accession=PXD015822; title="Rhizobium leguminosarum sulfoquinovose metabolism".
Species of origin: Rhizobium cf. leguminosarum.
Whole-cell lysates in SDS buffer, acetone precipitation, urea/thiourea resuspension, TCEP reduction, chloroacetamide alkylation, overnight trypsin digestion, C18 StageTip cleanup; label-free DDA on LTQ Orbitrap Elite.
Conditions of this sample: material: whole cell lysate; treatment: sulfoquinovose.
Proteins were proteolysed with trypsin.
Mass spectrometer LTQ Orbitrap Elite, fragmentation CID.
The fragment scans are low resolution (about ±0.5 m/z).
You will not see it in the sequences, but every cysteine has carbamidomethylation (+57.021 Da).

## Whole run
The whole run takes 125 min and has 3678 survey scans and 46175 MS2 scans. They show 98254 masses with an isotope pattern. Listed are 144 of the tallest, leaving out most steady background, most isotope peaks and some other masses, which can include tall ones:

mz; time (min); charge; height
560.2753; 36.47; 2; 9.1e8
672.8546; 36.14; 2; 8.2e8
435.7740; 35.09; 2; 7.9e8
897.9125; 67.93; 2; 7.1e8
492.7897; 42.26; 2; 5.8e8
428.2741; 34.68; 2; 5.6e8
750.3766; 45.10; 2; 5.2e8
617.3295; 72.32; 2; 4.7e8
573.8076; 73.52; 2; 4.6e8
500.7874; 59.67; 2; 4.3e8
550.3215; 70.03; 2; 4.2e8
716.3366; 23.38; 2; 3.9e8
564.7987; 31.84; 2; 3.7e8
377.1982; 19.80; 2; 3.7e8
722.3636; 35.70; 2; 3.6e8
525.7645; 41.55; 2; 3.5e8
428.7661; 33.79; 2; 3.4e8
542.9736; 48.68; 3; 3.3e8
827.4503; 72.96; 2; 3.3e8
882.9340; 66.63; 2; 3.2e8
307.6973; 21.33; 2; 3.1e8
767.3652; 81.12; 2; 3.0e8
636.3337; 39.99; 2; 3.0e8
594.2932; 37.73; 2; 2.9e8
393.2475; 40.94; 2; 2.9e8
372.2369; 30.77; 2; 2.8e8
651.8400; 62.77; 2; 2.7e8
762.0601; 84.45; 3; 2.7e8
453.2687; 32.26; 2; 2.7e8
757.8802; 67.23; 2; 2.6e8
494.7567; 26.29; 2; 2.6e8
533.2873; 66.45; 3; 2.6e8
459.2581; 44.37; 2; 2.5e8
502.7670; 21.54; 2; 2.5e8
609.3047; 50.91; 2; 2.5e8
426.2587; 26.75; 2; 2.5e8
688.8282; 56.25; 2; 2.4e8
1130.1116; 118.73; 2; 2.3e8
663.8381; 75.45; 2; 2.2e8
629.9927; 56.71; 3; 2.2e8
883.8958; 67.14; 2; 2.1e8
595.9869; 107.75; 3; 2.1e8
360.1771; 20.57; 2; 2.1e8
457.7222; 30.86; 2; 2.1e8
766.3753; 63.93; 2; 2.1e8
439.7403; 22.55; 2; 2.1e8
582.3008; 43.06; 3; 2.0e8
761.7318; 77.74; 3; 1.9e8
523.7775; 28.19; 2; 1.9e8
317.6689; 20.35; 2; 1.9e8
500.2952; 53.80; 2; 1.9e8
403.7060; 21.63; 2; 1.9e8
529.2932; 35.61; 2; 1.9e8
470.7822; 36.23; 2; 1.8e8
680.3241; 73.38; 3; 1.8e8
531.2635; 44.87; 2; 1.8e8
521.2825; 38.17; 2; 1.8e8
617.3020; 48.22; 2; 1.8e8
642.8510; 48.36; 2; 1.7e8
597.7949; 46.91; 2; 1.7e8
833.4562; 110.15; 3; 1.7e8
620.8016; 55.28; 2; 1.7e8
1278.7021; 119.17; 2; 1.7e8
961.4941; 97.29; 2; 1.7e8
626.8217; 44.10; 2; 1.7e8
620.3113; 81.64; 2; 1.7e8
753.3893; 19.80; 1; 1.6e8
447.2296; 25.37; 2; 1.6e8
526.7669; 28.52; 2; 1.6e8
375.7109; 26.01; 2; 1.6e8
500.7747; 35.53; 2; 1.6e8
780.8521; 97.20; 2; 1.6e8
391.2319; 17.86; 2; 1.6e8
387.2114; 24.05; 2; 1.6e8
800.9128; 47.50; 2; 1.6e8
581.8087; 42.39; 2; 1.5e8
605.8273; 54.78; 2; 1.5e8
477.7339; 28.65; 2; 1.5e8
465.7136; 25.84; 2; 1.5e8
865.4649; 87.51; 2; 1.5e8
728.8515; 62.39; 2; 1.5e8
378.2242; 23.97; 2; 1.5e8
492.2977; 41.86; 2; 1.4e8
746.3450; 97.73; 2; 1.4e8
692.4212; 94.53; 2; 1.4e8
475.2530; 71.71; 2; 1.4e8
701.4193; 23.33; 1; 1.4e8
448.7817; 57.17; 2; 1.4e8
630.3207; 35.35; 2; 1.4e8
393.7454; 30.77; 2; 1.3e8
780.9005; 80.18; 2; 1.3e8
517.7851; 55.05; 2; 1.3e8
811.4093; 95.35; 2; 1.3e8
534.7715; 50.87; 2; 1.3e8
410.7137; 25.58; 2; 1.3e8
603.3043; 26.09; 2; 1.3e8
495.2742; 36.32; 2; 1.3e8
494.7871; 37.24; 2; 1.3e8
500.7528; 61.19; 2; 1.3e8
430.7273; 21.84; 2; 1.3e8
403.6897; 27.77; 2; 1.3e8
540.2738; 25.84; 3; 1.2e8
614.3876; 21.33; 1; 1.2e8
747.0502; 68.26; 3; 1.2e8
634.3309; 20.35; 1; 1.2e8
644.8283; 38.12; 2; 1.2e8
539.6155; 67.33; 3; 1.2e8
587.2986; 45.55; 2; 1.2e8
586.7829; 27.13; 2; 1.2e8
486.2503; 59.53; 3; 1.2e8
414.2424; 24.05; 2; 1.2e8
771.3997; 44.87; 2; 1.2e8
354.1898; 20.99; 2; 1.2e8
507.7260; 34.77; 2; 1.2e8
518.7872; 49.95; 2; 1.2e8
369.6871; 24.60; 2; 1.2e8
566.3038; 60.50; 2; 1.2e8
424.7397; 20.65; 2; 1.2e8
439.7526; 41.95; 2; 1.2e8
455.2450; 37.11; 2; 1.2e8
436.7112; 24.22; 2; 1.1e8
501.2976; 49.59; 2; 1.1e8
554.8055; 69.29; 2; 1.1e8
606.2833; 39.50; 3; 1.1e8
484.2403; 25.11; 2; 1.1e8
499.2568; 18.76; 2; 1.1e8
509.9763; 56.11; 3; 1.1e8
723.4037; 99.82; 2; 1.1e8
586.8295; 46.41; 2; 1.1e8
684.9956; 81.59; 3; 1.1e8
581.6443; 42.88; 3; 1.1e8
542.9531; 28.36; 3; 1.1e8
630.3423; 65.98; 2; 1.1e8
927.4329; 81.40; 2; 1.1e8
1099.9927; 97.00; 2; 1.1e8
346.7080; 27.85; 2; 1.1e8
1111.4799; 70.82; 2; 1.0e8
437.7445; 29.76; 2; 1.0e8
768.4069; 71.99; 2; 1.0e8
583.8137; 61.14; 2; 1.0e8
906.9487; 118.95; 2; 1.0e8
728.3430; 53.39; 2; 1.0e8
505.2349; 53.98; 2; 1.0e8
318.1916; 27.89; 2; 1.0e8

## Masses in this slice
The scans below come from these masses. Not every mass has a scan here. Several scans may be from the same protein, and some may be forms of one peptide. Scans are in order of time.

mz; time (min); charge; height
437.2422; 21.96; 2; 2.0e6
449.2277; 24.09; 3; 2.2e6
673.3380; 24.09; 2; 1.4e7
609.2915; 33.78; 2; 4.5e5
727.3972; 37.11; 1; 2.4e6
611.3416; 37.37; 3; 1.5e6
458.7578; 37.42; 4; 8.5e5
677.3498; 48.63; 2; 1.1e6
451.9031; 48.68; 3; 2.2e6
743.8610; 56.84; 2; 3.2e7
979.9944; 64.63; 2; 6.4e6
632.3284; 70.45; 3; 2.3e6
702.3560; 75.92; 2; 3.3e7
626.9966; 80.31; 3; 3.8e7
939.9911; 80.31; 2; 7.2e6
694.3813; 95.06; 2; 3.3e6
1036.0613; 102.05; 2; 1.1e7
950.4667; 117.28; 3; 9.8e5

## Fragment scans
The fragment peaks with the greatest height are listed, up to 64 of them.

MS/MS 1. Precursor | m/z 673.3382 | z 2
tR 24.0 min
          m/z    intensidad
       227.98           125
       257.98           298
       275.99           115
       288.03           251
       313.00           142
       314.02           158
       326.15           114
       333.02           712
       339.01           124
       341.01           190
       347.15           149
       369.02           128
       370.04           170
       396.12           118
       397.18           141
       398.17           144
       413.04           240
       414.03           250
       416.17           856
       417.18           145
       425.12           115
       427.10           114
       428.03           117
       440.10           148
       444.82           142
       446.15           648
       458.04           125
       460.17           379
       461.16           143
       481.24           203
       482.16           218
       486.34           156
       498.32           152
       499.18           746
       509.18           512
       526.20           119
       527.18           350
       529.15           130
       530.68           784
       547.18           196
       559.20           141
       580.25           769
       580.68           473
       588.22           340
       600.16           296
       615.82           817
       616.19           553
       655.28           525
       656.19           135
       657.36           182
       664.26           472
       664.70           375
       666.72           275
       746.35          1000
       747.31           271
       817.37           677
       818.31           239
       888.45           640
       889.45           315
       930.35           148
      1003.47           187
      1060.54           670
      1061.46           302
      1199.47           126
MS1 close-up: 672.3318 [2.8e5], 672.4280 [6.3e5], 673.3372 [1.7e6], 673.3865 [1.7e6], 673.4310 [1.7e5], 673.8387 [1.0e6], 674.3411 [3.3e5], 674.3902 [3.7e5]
Rank 1: DAVGDAAASGDLRK [firm]
Ions assigned:
* 416.17 = y(3)
* 588.22 = y(5)
* 746.35 = y(7)
* 817.37 = y(8)
* 888.45 = y(9)
* 444.82 = y(9)(2+)
* 1003.47 = y(10)
* 1060.54 = y(11)
* 530.68 = y(11)(2+)
* 580.25 = y(12)(2+)
* 615.82 = y(13)(2+)
* 458.04 = b(5)
* 529.15 = b(6)
* 600.16 = b(7)
* 930.35 = b(11)
* 1199.47 = b(13)
* 398.17 = y(3)-H2O
* 440.10 = b(5)-H2O
* 257.98 = a(3)
* 664.26 = parent-H2O(2+)
* 417.18 = y(3) M+1
* 747.31 = y(7) M+1
* 818.31 = y(8) M+1
* 889.45 = y(9) M+1
* 1061.46 = y(11) M+1

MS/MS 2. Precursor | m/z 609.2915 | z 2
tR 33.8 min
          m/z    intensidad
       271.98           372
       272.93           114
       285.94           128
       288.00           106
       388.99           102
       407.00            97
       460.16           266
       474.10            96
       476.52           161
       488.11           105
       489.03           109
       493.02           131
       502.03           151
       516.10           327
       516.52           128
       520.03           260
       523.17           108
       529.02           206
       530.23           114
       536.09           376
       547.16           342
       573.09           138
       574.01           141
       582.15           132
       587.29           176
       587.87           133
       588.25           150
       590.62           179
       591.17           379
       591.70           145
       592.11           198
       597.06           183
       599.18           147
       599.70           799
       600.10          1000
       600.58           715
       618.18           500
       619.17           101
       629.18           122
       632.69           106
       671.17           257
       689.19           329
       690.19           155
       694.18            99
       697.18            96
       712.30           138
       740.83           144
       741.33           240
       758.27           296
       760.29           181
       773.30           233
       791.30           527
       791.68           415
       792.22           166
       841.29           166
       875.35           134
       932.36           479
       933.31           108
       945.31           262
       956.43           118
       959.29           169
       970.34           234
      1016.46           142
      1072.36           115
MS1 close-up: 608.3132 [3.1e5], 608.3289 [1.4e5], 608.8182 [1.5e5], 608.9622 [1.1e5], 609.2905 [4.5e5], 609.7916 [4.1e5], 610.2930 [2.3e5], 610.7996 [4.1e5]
Compared with scan 1, this peptide measures about 128.09 Da lighter. Shared peaks include that scan's b(6). Shifted by that mass: that scan's y(3) to 288.00 (y(2) here), y(5) to 460.16 (y(4) here), y(7) to 618.18 (y(6) here), y(8) to 689.19 (y(7) here), y(9) to 760.29 (y(8) here).
Rank 1: DAVGDAAASGDLR [firm]
Ions assigned:
* 288.00 = y(2)
* 460.16 = y(4)
* 547.16 = y(5)
* 618.18 = y(6)
* 689.19 = y(7)
* 760.29 = y(8)
* 875.35 = y(9)
* 932.36 = y(10)
* 516.10 = y(11)(2+)
* 285.94 = b(3)
* 529.02 = b(6)
* 671.17 = b(8)
* 758.27 = b(9)
* 582.15 = b(7)-H2O
* 619.17 = y(6) M+1
* 690.19 = y(7) M+1
* 933.31 = y(10) M+1

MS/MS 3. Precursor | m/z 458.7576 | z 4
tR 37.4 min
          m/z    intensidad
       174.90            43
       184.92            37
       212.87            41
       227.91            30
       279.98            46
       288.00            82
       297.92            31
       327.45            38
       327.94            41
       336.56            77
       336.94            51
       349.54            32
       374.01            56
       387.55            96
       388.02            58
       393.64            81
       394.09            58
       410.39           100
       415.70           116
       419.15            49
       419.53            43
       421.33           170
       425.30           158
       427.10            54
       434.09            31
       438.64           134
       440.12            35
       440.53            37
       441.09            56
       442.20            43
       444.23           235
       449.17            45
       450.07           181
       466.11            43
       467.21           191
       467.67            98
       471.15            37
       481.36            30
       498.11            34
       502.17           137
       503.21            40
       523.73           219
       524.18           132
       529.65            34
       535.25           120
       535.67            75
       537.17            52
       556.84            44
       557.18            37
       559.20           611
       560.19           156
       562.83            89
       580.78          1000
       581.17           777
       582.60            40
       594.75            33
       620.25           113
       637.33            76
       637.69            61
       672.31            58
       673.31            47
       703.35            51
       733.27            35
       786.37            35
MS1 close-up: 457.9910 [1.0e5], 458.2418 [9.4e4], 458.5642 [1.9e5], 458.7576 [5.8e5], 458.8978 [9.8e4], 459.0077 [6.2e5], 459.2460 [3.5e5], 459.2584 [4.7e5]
Rank 1: RVNHPSEILNIGQQVK [firm]
Ions assigned:
* 502.17 = y(4)
* 559.20 = y(5)
* 672.31 = y(6)
* 786.37 = y(7)
* 393.64 = y(7)(2+)
* 467.21 = b(8)(2+)
* 523.73 = b(9)(2+)
* 580.78 = b(10)(2+)
* 425.30 = b(11)(3+)
* 503.21 = y(4) M+1
* 560.19 = y(5) M+1

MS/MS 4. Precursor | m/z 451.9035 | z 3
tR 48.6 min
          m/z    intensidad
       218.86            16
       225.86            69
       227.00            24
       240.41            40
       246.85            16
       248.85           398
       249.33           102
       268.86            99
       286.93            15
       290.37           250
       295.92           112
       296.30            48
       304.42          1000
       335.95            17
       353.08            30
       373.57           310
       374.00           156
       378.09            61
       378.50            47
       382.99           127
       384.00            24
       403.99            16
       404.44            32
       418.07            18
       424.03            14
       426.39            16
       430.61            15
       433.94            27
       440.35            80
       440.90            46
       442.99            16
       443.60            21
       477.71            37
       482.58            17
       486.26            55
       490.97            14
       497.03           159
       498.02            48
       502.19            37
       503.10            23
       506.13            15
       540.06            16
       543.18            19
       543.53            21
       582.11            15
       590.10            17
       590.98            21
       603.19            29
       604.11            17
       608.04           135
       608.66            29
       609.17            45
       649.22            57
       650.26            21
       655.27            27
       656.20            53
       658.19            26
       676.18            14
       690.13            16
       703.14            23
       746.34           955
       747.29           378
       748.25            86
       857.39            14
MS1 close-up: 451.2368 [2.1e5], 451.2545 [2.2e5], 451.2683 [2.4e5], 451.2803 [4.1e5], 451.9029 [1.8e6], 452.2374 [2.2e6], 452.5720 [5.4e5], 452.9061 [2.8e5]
Rank 1: MHNPQPFEILK [firm]
Ions assigned:
* 502.19 = y(4)
* 649.22 = y(5)
* 746.34 = y(6)
* 373.57 = y(6)(2+)
* 486.26 = y(8)(2+)
* 268.86 = b(2)
* 382.99 = b(3)
* 608.04 = b(5)
* 304.42 = b(5)(2+)
* 353.08 = b(6)(2+)
* 295.92 = b(5)-H2O(2+) or b(5)-NH3(2+)
* 384.00 = b(3) M+1
* 650.26 = y(5) M+1
* 747.29 = y(6) M+1

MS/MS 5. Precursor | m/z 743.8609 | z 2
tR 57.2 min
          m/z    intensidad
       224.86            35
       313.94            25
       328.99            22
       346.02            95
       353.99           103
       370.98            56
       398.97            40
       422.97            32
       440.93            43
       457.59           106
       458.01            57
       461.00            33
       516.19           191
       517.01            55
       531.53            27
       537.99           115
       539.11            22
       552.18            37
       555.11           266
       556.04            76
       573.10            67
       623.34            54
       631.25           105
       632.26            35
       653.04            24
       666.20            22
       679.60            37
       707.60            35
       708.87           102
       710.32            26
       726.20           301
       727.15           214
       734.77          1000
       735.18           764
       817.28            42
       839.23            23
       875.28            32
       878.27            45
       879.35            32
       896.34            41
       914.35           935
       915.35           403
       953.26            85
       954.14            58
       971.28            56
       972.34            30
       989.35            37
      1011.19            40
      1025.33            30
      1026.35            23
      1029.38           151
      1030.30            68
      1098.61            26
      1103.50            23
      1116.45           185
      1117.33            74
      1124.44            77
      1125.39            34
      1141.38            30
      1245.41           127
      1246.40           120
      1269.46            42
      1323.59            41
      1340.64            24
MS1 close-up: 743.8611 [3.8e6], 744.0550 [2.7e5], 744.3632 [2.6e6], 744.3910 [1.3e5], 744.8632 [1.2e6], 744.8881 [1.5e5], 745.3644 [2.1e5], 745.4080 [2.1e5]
Rank 1: QLESDPWDGIQAK [firm]
Ions assigned:
* 346.02 = y(3)
* 516.19 = y(5)
* 631.25 = y(6)
* 817.28 = y(7)
* 914.35 = y(8)
* 457.59 = y(8)(2+)
* 1029.38 = y(9)
* 1116.45 = y(10)
* 1245.41 = y(11)
* 623.34 = y(11)(2+)
* 370.98 = b(3)
* 573.10 = b(5)
* 971.28 = b(8)
* 1141.38 = b(10)
* 1269.46 = b(11)
* 328.99 = y(3)-NH3
* 896.34 = y(8)-H2O
* 353.99 = b(3)-NH3
* 555.11 = b(5)-H2O
* 839.23 = b(7)-NH3
* 953.26 = b(8)-H2O
* 1124.44 = b(10)-NH3
* 1323.59 = b(12)-NH3
* 734.77 = parent-H2O(2+)
* 517.01 = y(5) M+1
* 632.26 = y(6) M+1
* 915.35 = y(8) M+1
* 954.14 = b(8)-H2O M+1
* 972.34 = b(8) M+1
* 1030.30 = y(9) M+1
* 1117.33 = y(10) M+1
* 1125.39 = b(10)-NH3 M+1
* 1246.40 = y(11) M+1

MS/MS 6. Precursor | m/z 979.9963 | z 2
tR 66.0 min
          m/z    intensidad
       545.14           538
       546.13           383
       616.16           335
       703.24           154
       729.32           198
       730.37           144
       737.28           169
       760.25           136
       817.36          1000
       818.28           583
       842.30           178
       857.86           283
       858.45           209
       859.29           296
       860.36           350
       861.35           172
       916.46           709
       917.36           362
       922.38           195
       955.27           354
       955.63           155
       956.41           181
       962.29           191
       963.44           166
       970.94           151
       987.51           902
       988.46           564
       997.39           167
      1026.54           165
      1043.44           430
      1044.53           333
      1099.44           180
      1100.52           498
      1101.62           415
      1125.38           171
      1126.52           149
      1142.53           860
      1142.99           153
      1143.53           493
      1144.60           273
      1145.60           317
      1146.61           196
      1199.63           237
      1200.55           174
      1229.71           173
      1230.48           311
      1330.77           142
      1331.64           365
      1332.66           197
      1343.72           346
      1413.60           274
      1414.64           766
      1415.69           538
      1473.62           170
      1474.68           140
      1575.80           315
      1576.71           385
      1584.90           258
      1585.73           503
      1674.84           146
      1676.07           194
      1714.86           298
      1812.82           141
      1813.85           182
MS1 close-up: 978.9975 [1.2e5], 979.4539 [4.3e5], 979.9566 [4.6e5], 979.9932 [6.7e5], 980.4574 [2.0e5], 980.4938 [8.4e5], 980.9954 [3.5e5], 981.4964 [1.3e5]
Rank 1: NAVVSCEVIAVNDGGVEVK [firm]
Ions assigned:
* 703.24 = y(7)
* 817.36 = y(8)
* 916.46 = y(9)
* 987.51 = y(10)
* 1100.52 = y(11)
* 1199.63 = y(12)
* 1575.80 = y(15)
* 1674.84 = y(16)
* 760.25 = b(7)
* 859.29 = b(8)
* 1043.44 = b(10)
* 1142.53 = b(11)
* 1812.82 = b(18)
* 842.30 = b(8)-NH3
* 1026.54 = b(10)-NH3
* 970.94 = parent-H2O(2+)
* 818.28 = y(8) M+1
* 917.36 = y(9) M+1
* 988.46 = y(10) M+1
* 1044.53 = b(10) M+1
* 1101.62 = y(11) M+1
* 1200.55 = y(12) M+1
* 1576.71 = y(15) M+1
* 1813.85 = b(18) M+1

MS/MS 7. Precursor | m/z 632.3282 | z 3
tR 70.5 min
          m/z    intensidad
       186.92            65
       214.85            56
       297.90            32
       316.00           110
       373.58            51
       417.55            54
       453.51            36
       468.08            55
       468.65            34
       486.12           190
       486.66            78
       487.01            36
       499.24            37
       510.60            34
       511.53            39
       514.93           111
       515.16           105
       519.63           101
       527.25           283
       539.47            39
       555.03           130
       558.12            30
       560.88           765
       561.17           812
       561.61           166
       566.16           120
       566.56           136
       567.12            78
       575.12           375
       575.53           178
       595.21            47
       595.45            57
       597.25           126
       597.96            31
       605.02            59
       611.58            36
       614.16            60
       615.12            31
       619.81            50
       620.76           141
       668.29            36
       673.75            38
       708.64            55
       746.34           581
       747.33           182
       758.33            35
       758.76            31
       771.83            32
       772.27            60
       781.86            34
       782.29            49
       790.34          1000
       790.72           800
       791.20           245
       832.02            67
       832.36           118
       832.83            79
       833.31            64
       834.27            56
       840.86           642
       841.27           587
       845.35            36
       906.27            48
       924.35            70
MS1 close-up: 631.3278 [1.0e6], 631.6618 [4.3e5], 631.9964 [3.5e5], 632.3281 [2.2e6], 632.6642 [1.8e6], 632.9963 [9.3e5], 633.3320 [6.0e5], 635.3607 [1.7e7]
Compared with scan 4, the neutral mass is about 541.27 Da heavier. The peaks in common include scan 4's y(6) and y(8)(2+). Moved by the same mass, divided by the ion's charge: that scan's b(3) to 924.35 (b(8) here), b(5)(2+) to 575.12 (b(10)(2+) here).
Rank 1: DVTPLM[Oxidation]HNPQPFEILK [good]
Ions assigned:
* 746.34 = y(6)
* 486.12 = y(8)(2+)
* 790.34 = y(13)(2+)
* 527.25 = y(13)(3+)
* 840.86 = y(14)(2+)
* 561.17 = y(14)(3+)
* 316.00 = b(3)
* 924.35 = b(8)
* 575.12 = b(10)(2+)
* 566.56 = b(10)-H2O(2+)
* 747.33 = y(6) M+1

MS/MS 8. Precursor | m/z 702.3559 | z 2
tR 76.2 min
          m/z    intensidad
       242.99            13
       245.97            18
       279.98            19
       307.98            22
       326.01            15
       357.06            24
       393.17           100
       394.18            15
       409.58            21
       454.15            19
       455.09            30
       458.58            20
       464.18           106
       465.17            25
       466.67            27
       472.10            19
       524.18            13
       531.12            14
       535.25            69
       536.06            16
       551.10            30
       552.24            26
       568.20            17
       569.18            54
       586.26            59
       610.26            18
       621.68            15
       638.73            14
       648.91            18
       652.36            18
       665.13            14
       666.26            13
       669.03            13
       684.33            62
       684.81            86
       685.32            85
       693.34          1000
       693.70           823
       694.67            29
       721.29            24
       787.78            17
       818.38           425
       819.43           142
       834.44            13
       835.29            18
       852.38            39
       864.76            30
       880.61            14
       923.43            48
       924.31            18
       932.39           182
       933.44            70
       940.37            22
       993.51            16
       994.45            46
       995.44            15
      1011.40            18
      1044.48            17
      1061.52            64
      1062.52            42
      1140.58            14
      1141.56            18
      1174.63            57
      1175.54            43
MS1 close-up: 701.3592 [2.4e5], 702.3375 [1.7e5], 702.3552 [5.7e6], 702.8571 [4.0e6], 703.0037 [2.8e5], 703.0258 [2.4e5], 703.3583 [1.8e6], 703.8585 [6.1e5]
Rank 1: QTLENPWAAFAR [firm]
Ions assigned:
* 393.17 = y(3)
* 464.18 = y(4)
* 535.25 = y(5)
* 721.29 = y(6)
* 818.38 = y(7)
* 409.58 = y(7)(2+)
* 932.39 = y(8)
* 466.67 = y(8)(2+)
* 1061.52 = y(9)
* 1174.63 = y(10)
* 586.26 = b(5)
* 940.37 = b(8)
* 455.09 = b(4)-NH3
* 569.18 = b(5)-NH3
* 852.38 = b(7)-NH3
* 923.43 = b(8)-NH3
* 994.45 = b(9)-NH3
* 693.34 = parent-H2O(2+)
* 394.18 = y(3) M+1
* 465.17 = y(4) M+1
* 536.06 = y(5) M+1
* 819.43 = y(7) M+1
* 924.31 = b(8)-NH3 M+1
* 933.44 = y(8) M+1
* 995.44 = b(9)-NH3 M+1
* 1062.52 = y(9) M+1
* 1175.54 = y(10) M+1

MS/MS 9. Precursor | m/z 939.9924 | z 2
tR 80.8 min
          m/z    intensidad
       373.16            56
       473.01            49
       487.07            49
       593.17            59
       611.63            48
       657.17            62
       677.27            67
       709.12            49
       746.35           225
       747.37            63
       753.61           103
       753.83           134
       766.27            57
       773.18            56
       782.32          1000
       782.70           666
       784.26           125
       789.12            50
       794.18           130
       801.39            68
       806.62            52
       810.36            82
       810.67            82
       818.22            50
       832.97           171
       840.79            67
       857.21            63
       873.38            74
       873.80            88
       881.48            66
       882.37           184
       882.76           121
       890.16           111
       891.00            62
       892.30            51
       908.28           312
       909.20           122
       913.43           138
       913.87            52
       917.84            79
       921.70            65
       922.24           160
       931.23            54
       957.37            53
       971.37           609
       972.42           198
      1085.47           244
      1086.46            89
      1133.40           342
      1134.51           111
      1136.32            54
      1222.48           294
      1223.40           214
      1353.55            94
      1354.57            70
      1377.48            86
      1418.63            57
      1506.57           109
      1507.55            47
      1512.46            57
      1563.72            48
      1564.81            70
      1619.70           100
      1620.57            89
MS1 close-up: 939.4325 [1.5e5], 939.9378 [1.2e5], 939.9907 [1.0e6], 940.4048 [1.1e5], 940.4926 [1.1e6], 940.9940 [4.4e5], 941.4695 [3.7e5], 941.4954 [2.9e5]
Compared with scan 7, this peptide measures about 15.99 Da lighter. Shared peaks include scan 7's y(6). Shifted by that mass, divided by the ion's charge: scan 7's b(8) to 908.28, y(13)(2+) to 782.32, y(14)(2+) to 832.97.
Rank 1: DVTPLMHNPQPFEILK [firm]
Ions assigned:
* 373.16 = y(3)
* 746.35 = y(6)
* 971.37 = y(8)
* 1085.47 = y(9)
* 1222.48 = y(10)
* 611.63 = y(10)(2+)
* 1353.55 = y(11)
* 677.27 = y(11)(2+)
* 1563.72 = y(13)
* 782.32 = y(13)(2+)
* 832.97 = y(14)(2+)
* 882.37 = y(15)(2+)
* 657.17 = b(6)
* 794.18 = b(7)
* 908.28 = b(8)
* 1133.40 = b(10)
* 1377.48 = b(12)
* 1506.57 = b(13)
* 753.83 = b(13)(2+)
* 1619.70 = b(14)
* 810.36 = b(14)(2+)
* 873.38 = y(15)-H2O(2+)
* 766.27 = a(7)
* 747.37 = y(6) M+1
* 909.20 = b(8) M+1
* 972.42 = y(8) M+1
* 1086.46 = y(9) M+1
* 1134.51 = b(10) M+1
* 1223.40 = y(10) M+1
* 1354.57 = y(11) M+1
* 1507.55 = b(13) M+1
* 1620.57 = b(14) M+1

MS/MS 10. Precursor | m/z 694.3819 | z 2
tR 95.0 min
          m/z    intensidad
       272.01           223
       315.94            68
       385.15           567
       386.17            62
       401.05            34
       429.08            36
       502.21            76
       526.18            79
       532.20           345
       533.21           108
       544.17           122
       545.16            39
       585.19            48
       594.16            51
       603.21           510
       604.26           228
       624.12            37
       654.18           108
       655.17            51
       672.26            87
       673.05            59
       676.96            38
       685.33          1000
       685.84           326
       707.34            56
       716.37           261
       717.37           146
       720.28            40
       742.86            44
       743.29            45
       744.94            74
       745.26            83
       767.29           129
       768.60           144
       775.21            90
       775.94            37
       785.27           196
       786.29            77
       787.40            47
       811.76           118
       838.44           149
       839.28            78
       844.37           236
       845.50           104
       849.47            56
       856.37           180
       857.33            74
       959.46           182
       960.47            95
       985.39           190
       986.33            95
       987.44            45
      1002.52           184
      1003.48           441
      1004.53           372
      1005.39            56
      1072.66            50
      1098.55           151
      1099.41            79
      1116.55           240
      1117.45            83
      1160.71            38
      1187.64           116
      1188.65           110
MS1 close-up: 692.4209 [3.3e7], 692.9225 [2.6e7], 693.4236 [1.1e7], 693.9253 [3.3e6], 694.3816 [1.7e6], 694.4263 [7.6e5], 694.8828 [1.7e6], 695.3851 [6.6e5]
Rank 1: TVDLDGAIAFLPR [firm]
Ions assigned:
* 272.01 = y(2)
* 385.15 = y(3)
* 532.20 = y(4)
* 603.21 = y(5)
* 716.37 = y(6)
* 844.37 = y(8)
* 959.46 = y(9)
* 1072.66 = y(10)
* 1187.64 = y(11)
* 594.16 = y(11)(2+)
* 315.94 = b(3)
* 429.08 = b(4)
* 544.17 = b(5)
* 672.26 = b(7)
* 785.27 = b(8)
* 856.37 = b(9)
* 1003.48 = b(10)
* 1116.55 = b(11)
* 526.18 = b(5)-H2O
* 654.18 = b(7)-H2O
* 767.29 = b(8)-H2O
* 838.44 = b(9)-H2O
* 985.39 = b(10)-H2O
* 1098.55 = b(11)-H2O
* 685.33 = parent-H2O(2+)
* 386.17 = y(3) M+1
* 533.21 = y(4) M+1
* 545.16 = b(5) M+1
* 604.26 = y(5) M+1
* 655.17 = b(7)-H2O M+1
* 717.37 = y(6) M+1
* 786.29 = b(8) M+1
* 839.28 = b(9)-H2O M+1
* 845.50 = y(8) M+1
* 857.33 = b(9) M+1
* 960.47 = y(9) M+1
* 986.33 = b(10)-H2O M+1
* 1099.41 = b(11)-H2O M+1
* 1117.45 = b(11) M+1
* 1188.65 = y(11) M+1

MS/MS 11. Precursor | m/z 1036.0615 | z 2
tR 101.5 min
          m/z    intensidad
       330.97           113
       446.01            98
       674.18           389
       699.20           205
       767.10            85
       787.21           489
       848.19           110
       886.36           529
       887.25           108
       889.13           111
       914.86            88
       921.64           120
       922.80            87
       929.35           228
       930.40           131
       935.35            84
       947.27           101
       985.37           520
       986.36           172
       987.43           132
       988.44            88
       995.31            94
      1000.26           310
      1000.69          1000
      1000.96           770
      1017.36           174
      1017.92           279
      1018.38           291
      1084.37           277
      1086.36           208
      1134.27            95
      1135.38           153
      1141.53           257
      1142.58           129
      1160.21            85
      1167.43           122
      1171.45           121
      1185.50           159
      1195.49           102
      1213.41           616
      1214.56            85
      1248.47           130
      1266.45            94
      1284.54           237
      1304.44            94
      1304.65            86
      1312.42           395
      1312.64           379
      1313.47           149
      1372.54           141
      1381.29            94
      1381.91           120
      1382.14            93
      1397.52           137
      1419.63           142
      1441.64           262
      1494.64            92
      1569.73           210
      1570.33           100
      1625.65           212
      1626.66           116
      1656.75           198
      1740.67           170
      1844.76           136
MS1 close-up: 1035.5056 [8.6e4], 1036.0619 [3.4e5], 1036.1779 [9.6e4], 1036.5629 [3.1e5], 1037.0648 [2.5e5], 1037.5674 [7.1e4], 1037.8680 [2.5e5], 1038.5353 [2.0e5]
Rank 1: ILSTSQEVEVVVLEVDPSK [firm]
Ions assigned:
* 330.97 = y(3)
* 446.01 = y(4)
* 674.18 = y(6)
* 787.21 = y(7)
* 886.36 = y(8)
* 985.37 = y(9)
* 1084.37 = y(10)
* 1213.41 = y(11)
* 1312.42 = y(12)
* 1441.64 = y(13)
* 1569.73 = y(14)
* 1656.75 = y(15)
* 1844.76 = y(17)
* 1086.36 = b(10)
* 1185.50 = b(11)
* 1284.54 = b(12)
* 1397.52 = b(13)
* 1625.65 = b(15)
* 1740.67 = b(16)
* 1195.49 = y(11)-H2O
* 1167.43 = b(11)-H2O
* 1266.45 = b(12)-H2O
* 887.25 = y(8) M+1
* 986.36 = y(9) M+1
* 1214.56 = y(11) M+1
* 1626.66 = b(15) M+1

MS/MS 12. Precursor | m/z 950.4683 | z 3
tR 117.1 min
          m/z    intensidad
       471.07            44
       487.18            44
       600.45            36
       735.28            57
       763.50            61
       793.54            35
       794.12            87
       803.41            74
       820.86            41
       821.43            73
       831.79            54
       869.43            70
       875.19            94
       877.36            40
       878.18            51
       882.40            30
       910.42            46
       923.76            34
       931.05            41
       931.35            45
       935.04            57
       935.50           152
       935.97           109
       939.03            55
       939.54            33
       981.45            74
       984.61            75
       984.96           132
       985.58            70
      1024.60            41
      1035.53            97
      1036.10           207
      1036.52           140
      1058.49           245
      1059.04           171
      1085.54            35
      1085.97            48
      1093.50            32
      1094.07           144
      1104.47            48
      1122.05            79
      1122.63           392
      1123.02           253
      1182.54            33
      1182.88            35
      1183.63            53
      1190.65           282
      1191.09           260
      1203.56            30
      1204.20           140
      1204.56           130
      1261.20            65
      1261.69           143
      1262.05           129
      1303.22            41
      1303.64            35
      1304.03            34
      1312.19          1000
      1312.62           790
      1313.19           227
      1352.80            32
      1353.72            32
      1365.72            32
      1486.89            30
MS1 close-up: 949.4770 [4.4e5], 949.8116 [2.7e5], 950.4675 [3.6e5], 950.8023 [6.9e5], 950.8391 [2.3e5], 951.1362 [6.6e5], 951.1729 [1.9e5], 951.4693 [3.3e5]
Rank 1: NITDYGAFVDLGGIDGLLHVTDMAWR [good]
Ions assigned:
* 820.86 = y(15)(2+)
* 877.36 = y(16)(2+)
* 935.04 = y(17)(2+)
* 984.96 = y(18)(2+)
* 1058.49 = y(19)(2+)
* 1093.50 = y(20)(2+)
* 1122.05 = y(21)(2+)
* 1203.56 = y(22)(2+)
* 1261.20 = y(23)(2+)
* 875.19 = y(24)(3+)
* 735.28 = b(7)
* 882.40 = b(8)
* 981.45 = b(9)
* 1036.10 = b(20)(2+)

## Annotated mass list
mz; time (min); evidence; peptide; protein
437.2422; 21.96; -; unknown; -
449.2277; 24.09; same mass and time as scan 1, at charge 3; DAVGDAAASGDLRK; 30S ribosomal protein S1 (A0A7X0DYF1)
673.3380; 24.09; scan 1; DAVGDAAASGDLRK; 30S ribosomal protein S1 (A0A7X0DYF1)
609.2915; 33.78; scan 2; DAVGDAAASGDLR; 30S ribosomal protein S1 (A0A7X0DYF1)
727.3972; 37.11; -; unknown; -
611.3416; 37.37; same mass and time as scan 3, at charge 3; RVNHPSEILNIGQQVK; 30S ribosomal protein S1 (A0A7X0DYF1)
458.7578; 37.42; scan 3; RVNHPSEILNIGQQVK; 30S ribosomal protein S1 (A0A7X0DYF1)
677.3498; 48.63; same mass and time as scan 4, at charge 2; MHNPQPFEILK; 30S ribosomal protein S1 (A0A7X0DYF1)
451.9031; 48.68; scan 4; MHNPQPFEILK; 30S ribosomal protein S1 (A0A7X0DYF1)
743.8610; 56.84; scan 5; QLESDPWDGIQAK; 30S ribosomal protein S1 (A0A7X0DYF1)
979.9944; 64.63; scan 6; NAVVSCEVIAVNDGGVEVK; 30S ribosomal protein S1 (A0A7X0DYF1)
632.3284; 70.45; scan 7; DVTPLM[Oxidation]HNPQPFEILK; 30S ribosomal protein S1 (A0A7X0DYF1)
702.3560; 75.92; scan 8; QTLENPWAAFAR; 30S ribosomal protein S1 (A0A7X0DYF1)
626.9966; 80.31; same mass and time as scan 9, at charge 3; DVTPLMHNPQPFEILK; 30S ribosomal protein S1 (A0A7X0DYF1)
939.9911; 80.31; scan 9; DVTPLMHNPQPFEILK; 30S ribosomal protein S1 (A0A7X0DYF1)
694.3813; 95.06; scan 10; TVDLDGAIAFLPR; 30S ribosomal protein S1 (A0A7X0DYF1)
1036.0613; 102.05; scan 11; ILSTSQEVEVVVLEVDPSK; 30S ribosomal protein S1 (A0A7X0DYF1)
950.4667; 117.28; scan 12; NITDYGAFVDLGGIDGLLHVTDMAWR; 30S ribosomal protein S1 (A0A7X0DYF1)

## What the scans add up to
- Scans 1, 2, 3, 4, 5, 6, 7, 8, 9, 10, 11 and 12: 11 peptides of 30S ribosomal protein S1 (GGE66_006324, A0A7X0DYF1, Rhizobium leguminosarum). These scans cover residues 127-139, 149-164, 207-248, 267-279, 327-345, 354-365 and 445-477 of its 567 residues.